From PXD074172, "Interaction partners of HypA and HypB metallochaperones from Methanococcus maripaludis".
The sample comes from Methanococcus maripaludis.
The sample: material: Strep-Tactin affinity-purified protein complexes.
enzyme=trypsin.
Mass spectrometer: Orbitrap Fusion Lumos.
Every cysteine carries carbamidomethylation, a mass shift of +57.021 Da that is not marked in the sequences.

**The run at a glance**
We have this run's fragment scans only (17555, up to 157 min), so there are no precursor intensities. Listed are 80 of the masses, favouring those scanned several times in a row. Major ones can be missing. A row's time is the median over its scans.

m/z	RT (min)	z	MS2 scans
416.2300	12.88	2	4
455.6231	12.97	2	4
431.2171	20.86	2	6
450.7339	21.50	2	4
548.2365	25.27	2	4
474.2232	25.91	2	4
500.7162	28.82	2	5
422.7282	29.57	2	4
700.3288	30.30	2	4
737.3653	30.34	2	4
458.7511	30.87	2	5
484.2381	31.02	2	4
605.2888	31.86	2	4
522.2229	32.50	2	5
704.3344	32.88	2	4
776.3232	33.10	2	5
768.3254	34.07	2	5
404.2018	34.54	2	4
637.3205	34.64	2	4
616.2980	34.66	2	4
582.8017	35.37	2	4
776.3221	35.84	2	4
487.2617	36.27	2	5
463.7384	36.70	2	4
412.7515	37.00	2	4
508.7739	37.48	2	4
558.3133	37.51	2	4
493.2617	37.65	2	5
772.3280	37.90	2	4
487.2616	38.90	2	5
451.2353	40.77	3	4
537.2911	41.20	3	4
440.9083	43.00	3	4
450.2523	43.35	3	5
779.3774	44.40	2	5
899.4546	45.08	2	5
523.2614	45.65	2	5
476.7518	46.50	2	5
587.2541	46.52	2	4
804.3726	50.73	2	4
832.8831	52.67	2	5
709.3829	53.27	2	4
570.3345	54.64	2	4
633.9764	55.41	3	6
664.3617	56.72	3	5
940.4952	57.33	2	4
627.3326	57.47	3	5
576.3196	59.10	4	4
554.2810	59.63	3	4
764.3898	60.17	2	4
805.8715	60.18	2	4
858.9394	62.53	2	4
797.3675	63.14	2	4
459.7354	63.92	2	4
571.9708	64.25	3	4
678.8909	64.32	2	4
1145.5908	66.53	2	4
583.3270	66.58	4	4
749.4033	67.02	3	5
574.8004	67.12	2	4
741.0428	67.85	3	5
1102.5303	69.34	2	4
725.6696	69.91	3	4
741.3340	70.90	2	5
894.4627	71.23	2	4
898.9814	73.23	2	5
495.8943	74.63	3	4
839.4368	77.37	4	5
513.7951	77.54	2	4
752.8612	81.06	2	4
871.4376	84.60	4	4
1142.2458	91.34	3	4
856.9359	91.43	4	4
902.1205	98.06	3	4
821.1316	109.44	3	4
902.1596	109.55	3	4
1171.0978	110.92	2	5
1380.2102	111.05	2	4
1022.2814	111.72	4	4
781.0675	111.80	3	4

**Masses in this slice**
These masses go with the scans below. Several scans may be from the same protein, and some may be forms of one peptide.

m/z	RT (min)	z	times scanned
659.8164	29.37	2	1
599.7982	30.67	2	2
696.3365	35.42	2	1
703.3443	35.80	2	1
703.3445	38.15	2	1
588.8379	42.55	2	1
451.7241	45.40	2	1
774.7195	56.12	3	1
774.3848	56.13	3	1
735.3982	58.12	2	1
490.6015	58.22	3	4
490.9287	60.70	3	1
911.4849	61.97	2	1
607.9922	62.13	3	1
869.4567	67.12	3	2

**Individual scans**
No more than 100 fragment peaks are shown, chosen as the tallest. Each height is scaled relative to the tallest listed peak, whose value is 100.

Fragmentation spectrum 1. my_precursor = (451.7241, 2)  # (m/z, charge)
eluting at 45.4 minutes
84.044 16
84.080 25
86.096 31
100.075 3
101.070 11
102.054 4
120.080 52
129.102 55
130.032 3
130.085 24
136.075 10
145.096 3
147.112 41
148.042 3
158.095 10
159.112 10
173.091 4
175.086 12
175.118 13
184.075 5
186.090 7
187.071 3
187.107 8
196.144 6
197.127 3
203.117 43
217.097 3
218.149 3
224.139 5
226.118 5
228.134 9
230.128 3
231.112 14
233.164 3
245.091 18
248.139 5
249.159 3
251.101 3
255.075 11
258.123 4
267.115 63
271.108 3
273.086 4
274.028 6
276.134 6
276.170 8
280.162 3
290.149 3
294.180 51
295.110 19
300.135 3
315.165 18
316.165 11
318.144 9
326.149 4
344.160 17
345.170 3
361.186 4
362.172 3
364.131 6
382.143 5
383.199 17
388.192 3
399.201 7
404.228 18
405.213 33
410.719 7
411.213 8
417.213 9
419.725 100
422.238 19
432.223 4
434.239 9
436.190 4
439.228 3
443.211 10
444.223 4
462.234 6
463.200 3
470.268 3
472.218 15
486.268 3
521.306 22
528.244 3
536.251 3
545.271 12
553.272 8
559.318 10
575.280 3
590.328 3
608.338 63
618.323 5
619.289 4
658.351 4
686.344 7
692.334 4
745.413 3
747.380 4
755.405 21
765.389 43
Matched peaks:
  147.112 y1
  294.180 y2
  422.238 y3
  521.306 y4
  608.338 y5
  755.405 y6
  295.110 b2
  382.143 b3
  129.102 y1-H2O
  130.085 y1-NH3
  276.170 y2-H2O
  404.228 y3-H2O
  405.213 y3-NH3
  590.328 y5-H2O
  231.112 b2-CH4SO
  318.144 b3-CH4SO
  364.131 b3-H2O
  417.213 b4-CH4SO
  463.200 b4-H2O
  545.271 b5-CH4SO
  692.334 b6-CH4SO
  267.115 a2
  419.725 parent-CH4SO++
  443.211 parent-NH3++
  315.165 internal SVQ
  462.234 internal FSVQ
  84.044 imm. Q-NH3
  84.080 imm. K-NH3
  101.070 imm. Q
  120.080 imm. F
Candidate: M[+15.9949]FSVQFK - confident
Protein: Archaeal Lon protease (HNP85_000895, A0A8T4GZQ2)

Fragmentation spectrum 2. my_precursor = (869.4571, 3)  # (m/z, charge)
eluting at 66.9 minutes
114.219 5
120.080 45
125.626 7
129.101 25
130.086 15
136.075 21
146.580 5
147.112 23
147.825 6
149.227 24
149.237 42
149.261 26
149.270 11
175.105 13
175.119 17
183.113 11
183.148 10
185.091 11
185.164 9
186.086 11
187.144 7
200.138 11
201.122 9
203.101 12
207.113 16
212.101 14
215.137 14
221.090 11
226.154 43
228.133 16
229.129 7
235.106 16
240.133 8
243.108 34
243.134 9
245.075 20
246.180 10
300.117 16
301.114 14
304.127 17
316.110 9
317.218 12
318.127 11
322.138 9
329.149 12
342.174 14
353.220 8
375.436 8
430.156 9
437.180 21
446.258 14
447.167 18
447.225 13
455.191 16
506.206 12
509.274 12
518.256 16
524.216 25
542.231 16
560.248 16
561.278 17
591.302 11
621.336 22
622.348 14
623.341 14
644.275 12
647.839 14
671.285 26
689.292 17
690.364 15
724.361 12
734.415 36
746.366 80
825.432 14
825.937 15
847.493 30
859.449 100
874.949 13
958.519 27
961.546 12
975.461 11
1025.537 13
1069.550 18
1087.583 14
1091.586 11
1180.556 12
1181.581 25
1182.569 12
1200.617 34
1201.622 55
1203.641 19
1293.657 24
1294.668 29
Matched peaks:
  147.112 y1
  246.180 y2
  317.218 y3
  446.258 y4
  561.278 y5
  746.366 y7
  859.449 y8
  958.519 y9
  1200.617 y11
  203.101 b2
  318.127 b3
  447.167 b4
  560.248 b5
  1180.556 b11
  1293.657 b12
  129.101 y1-H2O
  130.086 y1-NH3
  1069.550 y10-NH3
  185.091 b2-H2O
  300.117 b3-H2O
  175.105 a2
  301.114 internal GQD
  316.110 internal DEA
  342.174 internal NQV
  430.156 internal GQDE
  621.336 internal PKPSPN
  1294.668 b12 iso1
Candidate: TTDELPKPSPNLINQVIGQDEAVK - confident
Protein: Archaeal Lon protease (HNP85_000895, A0A8T4GZQ2)

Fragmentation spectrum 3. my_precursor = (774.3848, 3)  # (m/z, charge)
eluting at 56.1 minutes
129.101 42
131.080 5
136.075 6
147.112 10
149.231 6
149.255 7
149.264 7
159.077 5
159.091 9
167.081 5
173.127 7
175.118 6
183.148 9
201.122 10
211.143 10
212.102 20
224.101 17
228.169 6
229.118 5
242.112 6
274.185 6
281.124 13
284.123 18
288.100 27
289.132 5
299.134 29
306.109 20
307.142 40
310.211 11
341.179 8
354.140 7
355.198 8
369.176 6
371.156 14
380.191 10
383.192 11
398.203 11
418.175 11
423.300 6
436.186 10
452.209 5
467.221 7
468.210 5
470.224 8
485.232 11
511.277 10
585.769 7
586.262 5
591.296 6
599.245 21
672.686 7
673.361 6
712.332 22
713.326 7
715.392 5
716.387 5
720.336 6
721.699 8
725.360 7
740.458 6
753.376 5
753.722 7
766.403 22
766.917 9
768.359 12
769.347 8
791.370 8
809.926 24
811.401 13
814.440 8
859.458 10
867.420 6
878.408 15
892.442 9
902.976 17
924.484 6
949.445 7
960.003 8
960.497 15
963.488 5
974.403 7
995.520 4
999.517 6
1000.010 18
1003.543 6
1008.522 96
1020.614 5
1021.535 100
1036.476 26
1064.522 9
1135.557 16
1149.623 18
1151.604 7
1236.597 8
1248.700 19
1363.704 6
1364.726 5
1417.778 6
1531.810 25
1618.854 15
Matched peaks:
  147.112 y1
  307.142 y2
  436.186 y3
  599.245 y4
  712.332 y5
  811.401 y6
  924.484 y7
  1021.535 y8
  511.277 y8++
  1149.623 y9
  1248.700 y10
  1363.704 y11
  1531.810 y13
  766.403 y13++
  1618.854 y14
  809.926 y14++
  859.458 y15++
  902.976 y16++
  960.003 y17++
  1008.522 y18++
  672.686 y18+++
  721.699 y19+++
  159.077 b2
  306.109 b3
  129.101 y1-H2O
  289.132 y2-H2O
  418.175 y3-H2O
  1003.543 y8-H2O
  673.361 y11-H2O++
  1000.010 y18-NH3++
  242.112 b3-CH4SO
  288.100 b3-H2O
  131.080 a2
  183.148 internal PL-CO
  211.143 internal PL
  212.102 internal PN
  228.169 internal VK
  281.124 internal PNS-H2O
  284.123 internal PAD
  299.134 internal PNS
  310.211 internal PLV
  355.198 internal VSPA
  371.156 internal SPAD
  383.192 internal PADV
  398.203 internal PNSV
  485.232 internal PNSVS
  136.075 imm. Y
  960.497 y17++ iso1
Candidate: ASM[+15.9949]PNSVSPADVKPLVLYECK - confident
Protein: Archaeal Lon protease (HNP85_000895, A0A8T4GZQ2)

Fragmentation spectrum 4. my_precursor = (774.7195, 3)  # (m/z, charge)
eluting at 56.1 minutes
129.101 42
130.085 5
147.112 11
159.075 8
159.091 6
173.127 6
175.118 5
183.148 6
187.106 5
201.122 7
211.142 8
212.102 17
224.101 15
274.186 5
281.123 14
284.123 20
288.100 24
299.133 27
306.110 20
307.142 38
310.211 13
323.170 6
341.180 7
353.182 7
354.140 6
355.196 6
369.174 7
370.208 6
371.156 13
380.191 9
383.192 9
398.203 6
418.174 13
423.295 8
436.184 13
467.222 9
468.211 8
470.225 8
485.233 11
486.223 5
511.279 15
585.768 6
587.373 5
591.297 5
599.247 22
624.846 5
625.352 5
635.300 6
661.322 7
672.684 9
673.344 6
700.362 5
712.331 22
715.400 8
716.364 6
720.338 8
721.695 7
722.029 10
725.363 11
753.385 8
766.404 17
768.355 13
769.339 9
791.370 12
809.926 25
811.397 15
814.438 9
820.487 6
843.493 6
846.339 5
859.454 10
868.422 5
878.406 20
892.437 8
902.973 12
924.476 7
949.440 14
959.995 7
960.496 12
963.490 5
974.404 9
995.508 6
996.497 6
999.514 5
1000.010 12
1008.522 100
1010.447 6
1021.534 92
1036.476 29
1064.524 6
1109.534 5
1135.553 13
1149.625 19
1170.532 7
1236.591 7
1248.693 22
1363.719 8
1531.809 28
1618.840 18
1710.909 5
Matched peaks:
  147.112 y1
  307.142 y2
  436.184 y3
  599.247 y4
  712.331 y5
  811.397 y6
  924.476 y7
  1021.534 y8
  1149.625 y9
  1248.693 y10
  624.846 y10++
  1363.719 y11
  1531.809 y13
  766.404 y13++
  1618.840 y14
  809.926 y14++
  859.454 y15++
  902.973 y16++
  959.995 y17++
  1008.522 y18++
  672.684 y18+++
  721.695 y19+++
  159.075 b2
  306.110 b3
  129.101 y1-H2O
  130.085 y1-NH3
  418.174 y3-H2O
  999.514 y18-H2O++
  1000.010 y18-NH3++
  288.100 b3-H2O
  183.148 internal PL-CO
  187.106 internal SV
  211.142 internal PL
  212.102 internal PN
  281.123 internal PNS-H2O
  284.123 internal PAD
  299.133 internal PNS
  310.211 internal PLV
  355.196 internal VSPA
  371.156 internal SPAD
  383.192 internal PADV
  398.203 internal PNSV
  423.295 internal PLVL
  485.233 internal PNSVS
  715.400 internal PLVLYE
  625.352 y10++ iso1
  722.029 y19+++ iso1
  960.496 y17++ iso1
Candidate: ASM[+15.9949]PNSVSPADVKPLVLYECK via the M+1 peak - confident
Protein: Archaeal Lon protease (HNP85_000895, A0A8T4GZQ2)

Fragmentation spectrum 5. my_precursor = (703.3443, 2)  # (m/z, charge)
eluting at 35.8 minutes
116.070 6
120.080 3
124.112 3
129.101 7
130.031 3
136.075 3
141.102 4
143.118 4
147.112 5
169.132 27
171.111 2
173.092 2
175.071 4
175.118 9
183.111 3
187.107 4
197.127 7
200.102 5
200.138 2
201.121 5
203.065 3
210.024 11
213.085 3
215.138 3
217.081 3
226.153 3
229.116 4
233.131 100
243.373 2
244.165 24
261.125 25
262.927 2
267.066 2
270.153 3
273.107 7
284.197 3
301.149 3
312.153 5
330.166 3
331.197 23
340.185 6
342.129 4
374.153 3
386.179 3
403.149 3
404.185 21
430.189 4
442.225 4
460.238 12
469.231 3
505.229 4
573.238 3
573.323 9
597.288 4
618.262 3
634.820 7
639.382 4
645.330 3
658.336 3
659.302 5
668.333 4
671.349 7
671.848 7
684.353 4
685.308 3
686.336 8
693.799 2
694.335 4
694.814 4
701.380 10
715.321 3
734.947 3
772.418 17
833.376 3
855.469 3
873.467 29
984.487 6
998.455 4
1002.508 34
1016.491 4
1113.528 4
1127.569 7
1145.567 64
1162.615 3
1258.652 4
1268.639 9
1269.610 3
Matched peaks:
  147.112 y1
  244.165 y2
  331.197 y3
  460.238 y4
  573.323 y5
  701.380 y6
  772.418 y7
  873.467 y8
  1002.508 y9
  1145.567 y10
  1258.652 y11
  261.125 b2
  404.185 b3
  833.376 b7
  129.101 y1-H2O
  226.153 y2-H2O
  442.225 y4-H2O
  684.353 y6-NH3
  197.127 b2-CH4SO
  340.185 b3-CH4SO
  469.231 b4-CH4SO
  233.131 a2
  671.349 parent-CH4SO++
  694.335 parent-H2O++
  173.092 internal TA
  200.102 internal AQ
  217.081 internal ES
  273.107 internal E[+14.0157]E
  301.149 internal TAQ
  312.153 internal IES-H2O
  330.166 internal IES
  374.153 internal E[+14.0157]ET
  430.189 internal ETAQ
  671.848 parent-CH4SO++ iso1
Candidate: M[+15.9949]IE[+14.0157]ETAQIESPK - fairly confident
Protein: Archaeal Lon protease (HNP85_000895, A0A8T4GZQ2)

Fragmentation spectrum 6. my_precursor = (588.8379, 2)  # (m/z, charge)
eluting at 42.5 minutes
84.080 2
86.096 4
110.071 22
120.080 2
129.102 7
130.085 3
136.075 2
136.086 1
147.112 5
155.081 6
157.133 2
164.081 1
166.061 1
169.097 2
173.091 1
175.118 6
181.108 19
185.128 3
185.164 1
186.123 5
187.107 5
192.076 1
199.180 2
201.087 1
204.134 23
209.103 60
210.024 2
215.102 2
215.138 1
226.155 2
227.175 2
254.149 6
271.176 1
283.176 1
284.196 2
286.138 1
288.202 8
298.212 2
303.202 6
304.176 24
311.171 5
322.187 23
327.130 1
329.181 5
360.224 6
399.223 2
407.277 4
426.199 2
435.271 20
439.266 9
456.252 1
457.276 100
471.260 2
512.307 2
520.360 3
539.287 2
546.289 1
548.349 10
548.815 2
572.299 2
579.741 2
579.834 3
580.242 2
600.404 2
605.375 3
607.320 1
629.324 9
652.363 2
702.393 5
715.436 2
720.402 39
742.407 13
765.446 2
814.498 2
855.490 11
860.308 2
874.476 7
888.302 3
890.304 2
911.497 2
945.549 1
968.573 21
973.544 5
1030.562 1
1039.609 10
Matched peaks:
  147.112 y1
  204.134 y2
  303.202 y3
  360.224 y4
  457.276 y5
  572.299 y6
  629.324 y7
  742.407 y8
  855.490 y9
  968.573 y10
  1039.609 y11
  209.103 b2
  322.187 b3
  435.271 b4
  548.349 b5
  605.375 b6
  720.402 b7
  874.476 b9
  973.544 b10
  1030.562 b11
  129.102 y1-H2O
  130.085 y1-NH3
  186.123 y2-H2O
  187.107 y2-NH3
  304.176 b3-H2O
  702.393 b7-H2O
  181.108 a2
  407.277 a4
  520.360 a5
  945.549 a10
  579.834 parent-H2O++
  155.081 internal PG
  157.133 internal AL-CO
  185.128 internal AL
  199.180 internal LL-CO
  227.175 internal LL
  254.149 internal PGV
  284.196 internal LLG
  286.138 internal LGD
  298.212 internal ALL
  311.171 internal PGVG
  327.130 internal GDPG
  399.223 internal LLGD
  84.080 imm. K-NH3
  86.096 imm. L/I
  110.071 imm. H
Candidate: HALLLGDPGVGK - confident
Protein: Archaeal Lon protease (HNP85_000895, A0A8T4GZQ2)

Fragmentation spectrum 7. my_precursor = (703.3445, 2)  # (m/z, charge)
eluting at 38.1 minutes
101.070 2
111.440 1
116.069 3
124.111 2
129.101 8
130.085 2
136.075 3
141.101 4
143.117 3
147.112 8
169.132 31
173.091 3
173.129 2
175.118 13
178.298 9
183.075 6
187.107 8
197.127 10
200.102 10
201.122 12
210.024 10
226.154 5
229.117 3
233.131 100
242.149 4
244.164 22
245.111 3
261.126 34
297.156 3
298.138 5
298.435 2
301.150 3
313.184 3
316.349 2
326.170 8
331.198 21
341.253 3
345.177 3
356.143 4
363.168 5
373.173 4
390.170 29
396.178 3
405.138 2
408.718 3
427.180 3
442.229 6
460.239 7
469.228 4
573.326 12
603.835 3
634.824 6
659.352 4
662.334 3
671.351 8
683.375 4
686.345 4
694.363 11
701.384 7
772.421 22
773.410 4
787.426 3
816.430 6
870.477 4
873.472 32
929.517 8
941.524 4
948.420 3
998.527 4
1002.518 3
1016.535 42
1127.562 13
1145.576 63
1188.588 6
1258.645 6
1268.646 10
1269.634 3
Same precursor as scan 5, but 2 min later. A modification may sit on another residue here, which would move the fragments between the two sites. Shared peaks include scan 5's y3, y4, y5, y6, y7, y8, y10 and y11.
Matched peaks:
  147.112 y1
  244.164 y2
  331.198 y3
  460.239 y4
  573.326 y5
  701.384 y6
  772.421 y7
  873.472 y8
  1016.535 y9
  1145.576 y10
  1258.645 y11
  261.126 b2
  390.170 b3
  129.101 y1-H2O
  130.085 y1-NH3
  226.154 y2-H2O
  313.184 y3-H2O
  442.229 y4-H2O
  683.375 y6-H2O
  998.527 y9-H2O
  1127.562 y10-H2O
  197.127 b2-CH4SO
  326.170 b3-CH4SO
  469.228 b4-CH4SO
  233.131 a2
  671.351 parent-CH4SO++
  173.091 internal TA
  200.102 internal AQ
  242.149 internal QI
  245.111 internal E[+14.0157]T
  301.150 internal TAQ
  101.070 imm. Q
Candidate: M[+15.9949]IEE[+14.0157]TAQIESPK - fairly confident
Protein: Archaeal Lon protease (HNP85_000895, A0A8T4GZQ2)

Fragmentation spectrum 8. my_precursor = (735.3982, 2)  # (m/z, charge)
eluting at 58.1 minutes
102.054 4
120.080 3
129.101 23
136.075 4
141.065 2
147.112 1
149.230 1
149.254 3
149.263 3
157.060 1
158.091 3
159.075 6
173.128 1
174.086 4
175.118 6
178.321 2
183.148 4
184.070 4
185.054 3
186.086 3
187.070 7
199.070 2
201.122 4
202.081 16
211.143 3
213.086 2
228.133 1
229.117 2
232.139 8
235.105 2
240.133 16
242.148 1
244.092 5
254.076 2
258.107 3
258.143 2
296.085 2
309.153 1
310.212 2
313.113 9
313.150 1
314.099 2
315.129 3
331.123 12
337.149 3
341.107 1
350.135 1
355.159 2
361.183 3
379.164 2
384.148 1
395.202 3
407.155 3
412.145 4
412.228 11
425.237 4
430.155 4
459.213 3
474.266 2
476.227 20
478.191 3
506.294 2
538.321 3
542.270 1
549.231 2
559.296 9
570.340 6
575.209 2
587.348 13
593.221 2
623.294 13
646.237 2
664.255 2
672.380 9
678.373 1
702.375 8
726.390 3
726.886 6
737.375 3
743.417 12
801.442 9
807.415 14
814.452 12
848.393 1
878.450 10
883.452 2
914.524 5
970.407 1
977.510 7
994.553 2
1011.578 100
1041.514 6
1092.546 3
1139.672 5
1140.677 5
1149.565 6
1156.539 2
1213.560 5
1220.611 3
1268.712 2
Matched peaks:
  175.118 y1
  232.139 y2
  361.183 y3
  474.266 y4
  587.348 y5
  702.375 y6
  801.442 y7
  914.524 y8
  1011.578 y9
  506.294 y9++
  1139.672 y10
  570.340 y10++
  1268.712 y11
  678.373 y12++
  202.081 b2
  331.123 b3
  459.213 b4
  883.452 b8
  158.091 y1-NH3
  994.553 y9-NH3
  184.070 b2-H2O
  185.054 b2-NH3
  313.113 b3-H2O
  314.099 b3-NH3
  174.086 a2
  726.390 parent-H2O++
  726.886 parent-NH3++
  159.075 internal EG-CO
  183.148 internal PI-CO
  187.070 internal EG
  201.122 internal DL-CO
  211.143 internal PI
  229.117 internal DL
  240.133 internal EK-H2O
  258.143 internal EK
  310.212 internal PIV
  425.237 internal PIVD
  538.321 internal PIVDL
  102.054 imm. E
  1140.677 y10 iso1
Candidate: NSEKPIVDLIEGR - confident
Protein: Archaeal Lon protease (HNP85_000895, A0A8T4GZQ2)

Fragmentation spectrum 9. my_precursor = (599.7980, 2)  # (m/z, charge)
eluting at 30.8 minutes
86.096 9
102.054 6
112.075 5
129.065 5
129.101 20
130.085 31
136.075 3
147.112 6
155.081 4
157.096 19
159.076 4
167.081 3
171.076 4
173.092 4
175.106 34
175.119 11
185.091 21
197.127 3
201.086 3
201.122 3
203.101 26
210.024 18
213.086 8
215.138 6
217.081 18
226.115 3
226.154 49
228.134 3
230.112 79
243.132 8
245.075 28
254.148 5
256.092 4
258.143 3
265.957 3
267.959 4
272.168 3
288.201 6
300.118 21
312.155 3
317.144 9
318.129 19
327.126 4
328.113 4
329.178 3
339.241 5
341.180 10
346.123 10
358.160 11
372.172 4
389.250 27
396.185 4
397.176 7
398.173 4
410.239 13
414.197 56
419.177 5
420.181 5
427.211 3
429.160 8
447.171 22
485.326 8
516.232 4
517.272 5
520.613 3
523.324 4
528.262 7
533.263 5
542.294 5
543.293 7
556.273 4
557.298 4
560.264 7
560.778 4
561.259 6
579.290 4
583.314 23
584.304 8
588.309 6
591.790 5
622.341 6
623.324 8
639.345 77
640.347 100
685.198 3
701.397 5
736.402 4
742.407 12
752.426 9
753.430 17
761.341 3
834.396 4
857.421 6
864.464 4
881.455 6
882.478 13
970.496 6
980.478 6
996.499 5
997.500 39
Against scan 2, this peptide measures about 1407.77 Da lighter. Recurring here: that scan's b2, b3 and b4.
Matched peaks:
  230.112 y2
  317.144 y3
  414.197 y4
  542.294 y5
  639.345 y6
  752.426 y7
  996.499 y9
  203.101 b2
  318.129 b3
  447.171 b4
  560.264 b5
  213.086 y2-NH3
  396.185 y4-H2O
  397.176 y4-NH3
  185.091 b2-H2O
  300.118 b3-H2O
  429.160 b4-H2O
  175.106 a2
  419.177 a4
  328.113 internal TDE-H2O
  339.241 internal LPK
  346.123 internal TDE
  358.160 internal DEL
  410.239 internal PKPS
  86.096 imm. L/I
  102.054 imm. E
Candidate: TTDELPKPSPN - confident
Protein: Archaeal Lon protease (HNP85_000895, A0A8T4GZQ2)

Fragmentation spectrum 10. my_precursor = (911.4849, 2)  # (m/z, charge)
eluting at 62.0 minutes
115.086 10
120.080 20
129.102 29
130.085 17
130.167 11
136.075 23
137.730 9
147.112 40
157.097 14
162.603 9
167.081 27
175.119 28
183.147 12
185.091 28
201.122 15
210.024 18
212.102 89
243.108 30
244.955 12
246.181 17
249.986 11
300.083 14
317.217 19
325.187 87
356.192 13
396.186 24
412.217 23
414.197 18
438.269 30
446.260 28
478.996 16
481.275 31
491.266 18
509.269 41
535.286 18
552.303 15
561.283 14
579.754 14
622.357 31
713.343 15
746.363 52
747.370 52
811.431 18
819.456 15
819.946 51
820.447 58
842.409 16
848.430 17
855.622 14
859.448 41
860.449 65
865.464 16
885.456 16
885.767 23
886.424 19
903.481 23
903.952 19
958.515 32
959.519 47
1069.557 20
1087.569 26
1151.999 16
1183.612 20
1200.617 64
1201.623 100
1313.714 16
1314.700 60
Relative to scan 2, the neutral mass is about 784.39 Da lighter. The peaks in common include scan 2's y2, y3, y4, y5, y7, y8, y9 and y11. Shifted by that mass: that scan's b12 to 509.269 (b5 here).
Matched peaks:
  147.112 y1
  246.181 y2
  317.217 y3
  446.260 y4
  561.283 y5
  746.363 y7
  859.448 y8
  958.515 y9
  1200.617 y11
  185.091 b2
  396.186 b4
  509.269 b5
  622.357 b6
  129.102 y1-H2O
  130.085 y1-NH3
  1069.557 y10-NH3
  167.081 b2-H2O
  157.097 a2
  481.275 a5
  325.187 internal PNL
  356.192 internal INQ
  412.217 internal SPNL
  414.197 internal IGQD
  438.269 internal PNLI
Candidate: PSPNLINQVIGQDEAVK - confident
Protein: Archaeal Lon protease (HNP85_000895, A0A8T4GZQ2)

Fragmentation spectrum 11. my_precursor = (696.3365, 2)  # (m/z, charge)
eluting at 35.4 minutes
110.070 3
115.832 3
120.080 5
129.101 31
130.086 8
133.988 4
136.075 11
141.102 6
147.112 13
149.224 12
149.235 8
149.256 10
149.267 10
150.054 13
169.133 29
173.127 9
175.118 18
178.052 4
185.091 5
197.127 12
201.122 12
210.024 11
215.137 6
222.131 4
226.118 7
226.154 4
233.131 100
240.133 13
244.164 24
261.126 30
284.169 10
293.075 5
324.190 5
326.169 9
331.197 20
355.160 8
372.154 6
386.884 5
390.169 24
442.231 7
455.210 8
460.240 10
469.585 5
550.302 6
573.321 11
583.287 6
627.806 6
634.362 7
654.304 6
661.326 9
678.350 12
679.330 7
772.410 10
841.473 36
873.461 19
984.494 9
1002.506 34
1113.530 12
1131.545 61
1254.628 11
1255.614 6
Compared with scan 5, the neutral mass is about 14.02 Da lighter. Shared peaks include that scan's y1, y2, y3, y4, y5, y7, y8 and y9. Shifted by that mass: that scan's b3 to 390.169, y10 to 1131.545.
Matched peaks:
  147.112 y1
  244.164 y2
  331.197 y3
  460.240 y4
  573.321 y5
  772.410 y7
  873.461 y8
  1002.506 y9
  1131.545 y10
  261.126 b2
  390.169 b3
  129.101 y1-H2O
  130.086 y1-NH3
  226.154 y2-H2O
  442.231 y4-H2O
  984.494 y9-H2O
  1113.530 y10-H2O
  197.127 b2-CH4SO
  326.169 b3-CH4SO
  372.154 b3-H2O
  455.210 b4-CH4SO
  233.131 a2
  185.091 internal SP
Candidate: M[+15.9949]IEETAQIESPK - confident
Protein: Archaeal Lon protease (HNP85_000895, A0A8T4GZQ2)

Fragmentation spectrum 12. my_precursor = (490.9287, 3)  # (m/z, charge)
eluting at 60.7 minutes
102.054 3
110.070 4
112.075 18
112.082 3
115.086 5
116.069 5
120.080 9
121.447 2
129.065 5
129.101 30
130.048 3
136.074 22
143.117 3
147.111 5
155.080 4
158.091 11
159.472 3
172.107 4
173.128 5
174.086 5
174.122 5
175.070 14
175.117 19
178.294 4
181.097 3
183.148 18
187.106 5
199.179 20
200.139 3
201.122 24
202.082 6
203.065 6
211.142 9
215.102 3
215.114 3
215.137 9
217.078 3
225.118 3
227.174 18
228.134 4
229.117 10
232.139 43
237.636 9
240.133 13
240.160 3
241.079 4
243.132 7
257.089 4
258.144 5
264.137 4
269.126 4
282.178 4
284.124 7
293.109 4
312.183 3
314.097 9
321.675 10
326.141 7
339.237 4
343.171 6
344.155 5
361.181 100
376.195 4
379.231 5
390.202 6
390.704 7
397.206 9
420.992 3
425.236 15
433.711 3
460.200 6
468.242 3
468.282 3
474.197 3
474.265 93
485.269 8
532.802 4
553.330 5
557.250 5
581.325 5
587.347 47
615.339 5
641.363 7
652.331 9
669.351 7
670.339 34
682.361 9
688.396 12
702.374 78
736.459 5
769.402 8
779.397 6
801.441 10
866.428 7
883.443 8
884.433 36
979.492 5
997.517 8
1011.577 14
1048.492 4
Against scan 8, this peptide measures about 0.98 Da heavier. Shared peaks include scan 8's y1, y2, y3, y4, y5, y6, y7 and y9. Shifted by that mass: scan 8's b2 to 203.065, b4 to 460.200, b8 to 884.433.
Matched peaks:
  175.117 y1
  232.139 y2
  361.181 y3
  181.097 y3++
  474.265 y4
  237.636 y4++
  587.347 y5
  702.374 y6
  801.441 y7
  1011.577 y9
  203.065 b2
  460.200 b4
  557.250 b5
  670.339 b6
  769.402 b7
  884.433 b8
  997.517 b9
  158.091 y1-NH3
  215.114 y2-NH3
  343.171 y3-H2O
  344.155 y3-NH3
  314.097 b3-H2O
  652.331 b6-H2O
  866.428 b8-H2O
  433.711 b8-H2O++
  175.070 a2
  183.148 internal PI-CO
  187.106 internal VD-CO
  199.179 internal LI-CO
  201.122 internal DL-CO
  211.142 internal PI
  215.102 internal VD
  215.137 internal IE-CO
  227.174 internal LI
  229.117 internal DL
  240.133 internal EK-H2O
  243.132 internal IE
  258.144 internal EK
  339.237 internal KPI
  425.236 internal PIVD
  468.282 internal EKPI
  102.054 imm. E
Candidate: N[+0.9840]SEKPIVDLIEGR - confident
Protein: Archaeal Lon protease (HNP85_000895, A0A8T4GZQ2)

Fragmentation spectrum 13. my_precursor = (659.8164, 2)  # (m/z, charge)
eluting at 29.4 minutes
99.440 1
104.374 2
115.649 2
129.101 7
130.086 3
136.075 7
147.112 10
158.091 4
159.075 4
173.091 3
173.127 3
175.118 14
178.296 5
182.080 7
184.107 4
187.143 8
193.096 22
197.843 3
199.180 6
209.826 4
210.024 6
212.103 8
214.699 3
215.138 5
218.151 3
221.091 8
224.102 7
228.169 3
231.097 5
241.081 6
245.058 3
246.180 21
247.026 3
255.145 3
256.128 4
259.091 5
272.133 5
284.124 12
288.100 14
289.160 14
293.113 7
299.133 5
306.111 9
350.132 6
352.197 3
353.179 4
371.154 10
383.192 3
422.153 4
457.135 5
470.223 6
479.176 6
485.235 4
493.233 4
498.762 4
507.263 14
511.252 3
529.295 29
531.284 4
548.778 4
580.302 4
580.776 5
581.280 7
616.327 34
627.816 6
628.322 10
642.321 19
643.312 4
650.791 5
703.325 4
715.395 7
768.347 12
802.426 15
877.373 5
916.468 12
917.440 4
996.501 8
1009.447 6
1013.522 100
Compared with scan 3, this peptide measures about 1002.51 Da lighter. Shared peaks include scan 3's b2, b3 and y1. Shifted by that mass, divided by the ion's charge: scan 3's y10 to 246.180 (y2 here), y13 to 529.295 (y5 here), y14 to 616.327 (y6 here), y18++ to 507.263 (y10++ here).
Matched peaks:
  147.112 y1
  246.180 y2
  529.295 y5
  616.327 y6
  715.395 y7
  802.426 y8
  916.468 y9
  1013.522 y10
  507.263 y10++
  580.776 y11++
  159.075 b2
  306.111 b3
  129.101 y1-H2O
  130.086 y1-NH3
  228.169 y2-H2O
  996.501 y10-NH3
  288.100 b3-H2O
  1009.447 b11-CH4SO
  627.816 parent-CH4SO++
  184.107 internal PN-CO
  212.103 internal PN
  256.128 internal SPA
  284.124 internal PAD
  299.133 internal PNS
  371.154 internal SPAD
  383.192 internal PADV
  485.235 internal PNSVS
Candidate: ASM[+15.9949]PNSVSPADVK - confident
Protein: Archaeal Lon protease (HNP85_000895, A0A8T4GZQ2)

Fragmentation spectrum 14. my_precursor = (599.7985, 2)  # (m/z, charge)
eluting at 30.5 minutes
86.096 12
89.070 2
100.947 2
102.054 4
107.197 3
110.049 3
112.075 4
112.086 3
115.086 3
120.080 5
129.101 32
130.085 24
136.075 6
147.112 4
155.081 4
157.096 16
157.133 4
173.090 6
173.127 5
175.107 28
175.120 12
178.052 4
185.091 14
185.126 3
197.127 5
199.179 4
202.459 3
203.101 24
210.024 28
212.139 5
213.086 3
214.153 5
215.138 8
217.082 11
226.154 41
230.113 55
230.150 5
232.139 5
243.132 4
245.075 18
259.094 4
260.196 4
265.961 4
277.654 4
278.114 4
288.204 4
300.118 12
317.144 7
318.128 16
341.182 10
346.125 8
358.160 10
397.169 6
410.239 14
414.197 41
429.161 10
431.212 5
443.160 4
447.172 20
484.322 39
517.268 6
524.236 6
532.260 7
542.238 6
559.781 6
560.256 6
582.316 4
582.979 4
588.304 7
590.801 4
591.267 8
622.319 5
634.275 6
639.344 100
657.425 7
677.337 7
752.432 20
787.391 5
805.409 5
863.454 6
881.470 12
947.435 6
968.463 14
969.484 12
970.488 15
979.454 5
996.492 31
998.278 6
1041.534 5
The same precursor as scan 9 and at about the same time. Recurring here: scan 9's b4, b5, y2, y3, y4, y6, y7 and y9.
Matched peaks:
  230.113 y2
  317.144 y3
  414.197 y4
  639.344 y6
  752.432 y7
  881.470 y8
  996.492 y9
  203.101 b2
  318.128 b3
  447.172 b4
  560.256 b5
  969.484 b9
  213.086 y2-NH3
  397.169 y4-NH3
  622.319 y6-NH3
  863.454 y8-H2O
  185.091 b2-H2O
  300.118 b3-H2O
  429.161 b4-H2O
  542.238 b5-H2O
  175.107 a2
  532.260 a5
  215.138 internal EL-CO
  217.082 internal TD
  226.154 internal PK
  243.132 internal EL
  245.075 internal DE
  346.125 internal TDE
  358.160 internal DEL
  410.239 internal PKPS
  86.096 imm. L/I
  102.054 imm. E
Candidate: TTDELPKPSPN - confident
Protein: Archaeal Lon protease (HNP85_000895, A0A8T4GZQ2)

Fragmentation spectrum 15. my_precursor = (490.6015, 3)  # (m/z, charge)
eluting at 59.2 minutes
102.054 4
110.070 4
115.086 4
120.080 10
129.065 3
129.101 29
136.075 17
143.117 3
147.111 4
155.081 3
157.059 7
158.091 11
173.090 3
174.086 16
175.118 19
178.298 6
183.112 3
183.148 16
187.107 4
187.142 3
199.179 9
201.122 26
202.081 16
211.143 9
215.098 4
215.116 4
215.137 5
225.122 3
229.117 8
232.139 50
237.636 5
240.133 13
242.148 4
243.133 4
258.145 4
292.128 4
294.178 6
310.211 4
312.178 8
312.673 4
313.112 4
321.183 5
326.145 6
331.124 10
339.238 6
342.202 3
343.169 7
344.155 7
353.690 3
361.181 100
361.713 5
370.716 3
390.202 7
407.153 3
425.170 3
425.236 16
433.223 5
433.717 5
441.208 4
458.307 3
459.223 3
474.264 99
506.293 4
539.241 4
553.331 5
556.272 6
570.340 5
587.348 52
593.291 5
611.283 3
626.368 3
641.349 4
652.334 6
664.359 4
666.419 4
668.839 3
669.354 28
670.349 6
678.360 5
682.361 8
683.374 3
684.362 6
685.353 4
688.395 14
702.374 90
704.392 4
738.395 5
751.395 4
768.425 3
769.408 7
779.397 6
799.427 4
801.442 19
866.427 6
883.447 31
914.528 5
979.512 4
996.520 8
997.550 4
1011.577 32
Same neutral mass as scan 8, in a different charge state. Shared peaks include scan 8's y4, y5, y6, y7, y8, y9, y9++ and y10++.
Matched peaks:
  175.118 y1
  232.139 y2
  361.181 y3
  474.264 y4
  237.636 y4++
  587.348 y5
  294.178 y5++
  702.374 y6
  801.442 y7
  914.528 y8
  1011.577 y9
  506.293 y9++
  570.340 y10++
  202.081 b2
  331.124 b3
  556.272 b5
  669.354 b6
  768.425 b7
  883.447 b8
  158.091 y1-NH3
  343.169 y3-H2O
  344.155 y3-NH3
  684.362 y6-H2O
  685.353 y6-NH3
  313.112 b3-H2O
  441.208 b4-H2O
  539.241 b5-NH3
  751.395 b7-NH3
  866.427 b8-NH3
  433.223 b8-H2O++
  433.717 b8-NH3++
  979.512 b9-NH3
  174.086 a2
  183.148 internal PI-CO
  201.122 internal DL-CO
  211.143 internal PI
  215.137 internal IE-CO
  225.122 internal IE-H2O
  229.117 internal DL
  240.133 internal EK-H2O
  243.133 internal IE
  258.145 internal EK
  310.211 internal PIV
  339.238 internal KPI
  342.202 internal DLI
  425.236 internal PIVD
  102.054 imm. E
Candidate: NSEKPIVDLIEGR - confident
Protein: Archaeal Lon protease (HNP85_000895, A0A8T4GZQ2)

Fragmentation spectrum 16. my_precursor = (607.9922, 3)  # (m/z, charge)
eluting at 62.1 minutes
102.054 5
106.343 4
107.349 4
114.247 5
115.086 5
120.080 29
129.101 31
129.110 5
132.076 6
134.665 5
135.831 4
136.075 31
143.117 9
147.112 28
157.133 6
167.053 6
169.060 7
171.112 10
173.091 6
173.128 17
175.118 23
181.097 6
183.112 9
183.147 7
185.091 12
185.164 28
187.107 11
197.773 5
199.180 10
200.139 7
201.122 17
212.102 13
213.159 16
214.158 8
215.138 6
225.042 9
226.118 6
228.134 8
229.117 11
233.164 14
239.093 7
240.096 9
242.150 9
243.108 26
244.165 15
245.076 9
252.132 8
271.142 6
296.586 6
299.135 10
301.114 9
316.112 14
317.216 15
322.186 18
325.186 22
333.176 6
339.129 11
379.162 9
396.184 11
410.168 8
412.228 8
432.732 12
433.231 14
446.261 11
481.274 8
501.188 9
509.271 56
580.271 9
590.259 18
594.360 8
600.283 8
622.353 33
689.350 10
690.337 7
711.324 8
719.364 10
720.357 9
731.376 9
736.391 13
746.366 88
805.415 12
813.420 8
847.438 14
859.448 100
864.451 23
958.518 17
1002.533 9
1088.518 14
The same neutral mass as scan 10, at another charge and at about the same time. The peaks in common include scan 10's b5, b6, y1, y3, y4, y7, y8 and y9.
Matched peaks:
  147.112 y1
  317.216 y3
  446.261 y4
  689.350 y6
  746.366 y7
  859.448 y8
  958.518 y9
  185.091 b2
  396.184 b4
  509.271 b5
  622.353 b6
  736.391 b7
  864.451 b8
  129.101 y1-H2O
  379.162 b4-NH3
  719.364 b7-NH3
  847.438 b8-NH3
  481.274 a5
  594.360 a6
  299.135 internal SPN
  301.114 internal GQD
  316.112 internal DEA
  325.186 internal PNL
  102.054 imm. E
Candidate: PSPNLINQVIGQDEAVK - confident
Protein: Archaeal Lon protease (HNP85_000895, A0A8T4GZQ2)

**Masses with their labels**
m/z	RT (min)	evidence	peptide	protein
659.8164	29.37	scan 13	ASM[+15.9949]PNSVSPADVK	Archaeal Lon protease (A0A8T4GZQ2)
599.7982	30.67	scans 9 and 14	TTDELPKPSPN	Archaeal Lon protease (A0A8T4GZQ2)
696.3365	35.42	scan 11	M[+15.9949]IEETAQIESPK	Archaeal Lon protease (A0A8T4GZQ2)
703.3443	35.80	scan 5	M[+15.9949]IE[+14.0157]ETAQIESPK	Archaeal Lon protease (A0A8T4GZQ2)
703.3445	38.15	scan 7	M[+15.9949]IEE[+14.0157]TAQIESPK	Archaeal Lon protease (A0A8T4GZQ2)
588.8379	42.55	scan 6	HALLLGDPGVGK	Archaeal Lon protease (A0A8T4GZQ2)
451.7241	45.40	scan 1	M[+15.9949]FSVQFK	Archaeal Lon protease (A0A8T4GZQ2)
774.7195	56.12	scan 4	ASM[+15.9949]PNSVSPADVKPLVLYECK via the M+1 peak	Archaeal Lon protease (A0A8T4GZQ2)
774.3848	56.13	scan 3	ASM[+15.9949]PNSVSPADVKPLVLYECK	Archaeal Lon protease (A0A8T4GZQ2)
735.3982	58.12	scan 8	NSEKPIVDLIEGR	Archaeal Lon protease (A0A8T4GZQ2)
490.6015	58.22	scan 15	NSEKPIVDLIEGR	Archaeal Lon protease (A0A8T4GZQ2)
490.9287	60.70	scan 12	N[+0.9840]SEKPIVDLIEGR	Archaeal Lon protease (A0A8T4GZQ2)
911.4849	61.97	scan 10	PSPNLINQVIGQDEAVK	Archaeal Lon protease (A0A8T4GZQ2)
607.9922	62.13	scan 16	PSPNLINQVIGQDEAVK	Archaeal Lon protease (A0A8T4GZQ2)
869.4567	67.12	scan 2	TTDELPKPSPNLINQVIGQDEAVK	Archaeal Lon protease (A0A8T4GZQ2)

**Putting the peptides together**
- Scans 1, 2, 3, 4, 5, 6, 7, 8, 9, 10, 11, 12, 13, 14, 15 and 16: 9 peptides of Archaeal Lon protease (HNP85_000895, A0A8T4GZQ2). These scans cover residues 1-31, 42-53, 83-107 and 171-191 of its 692 residues.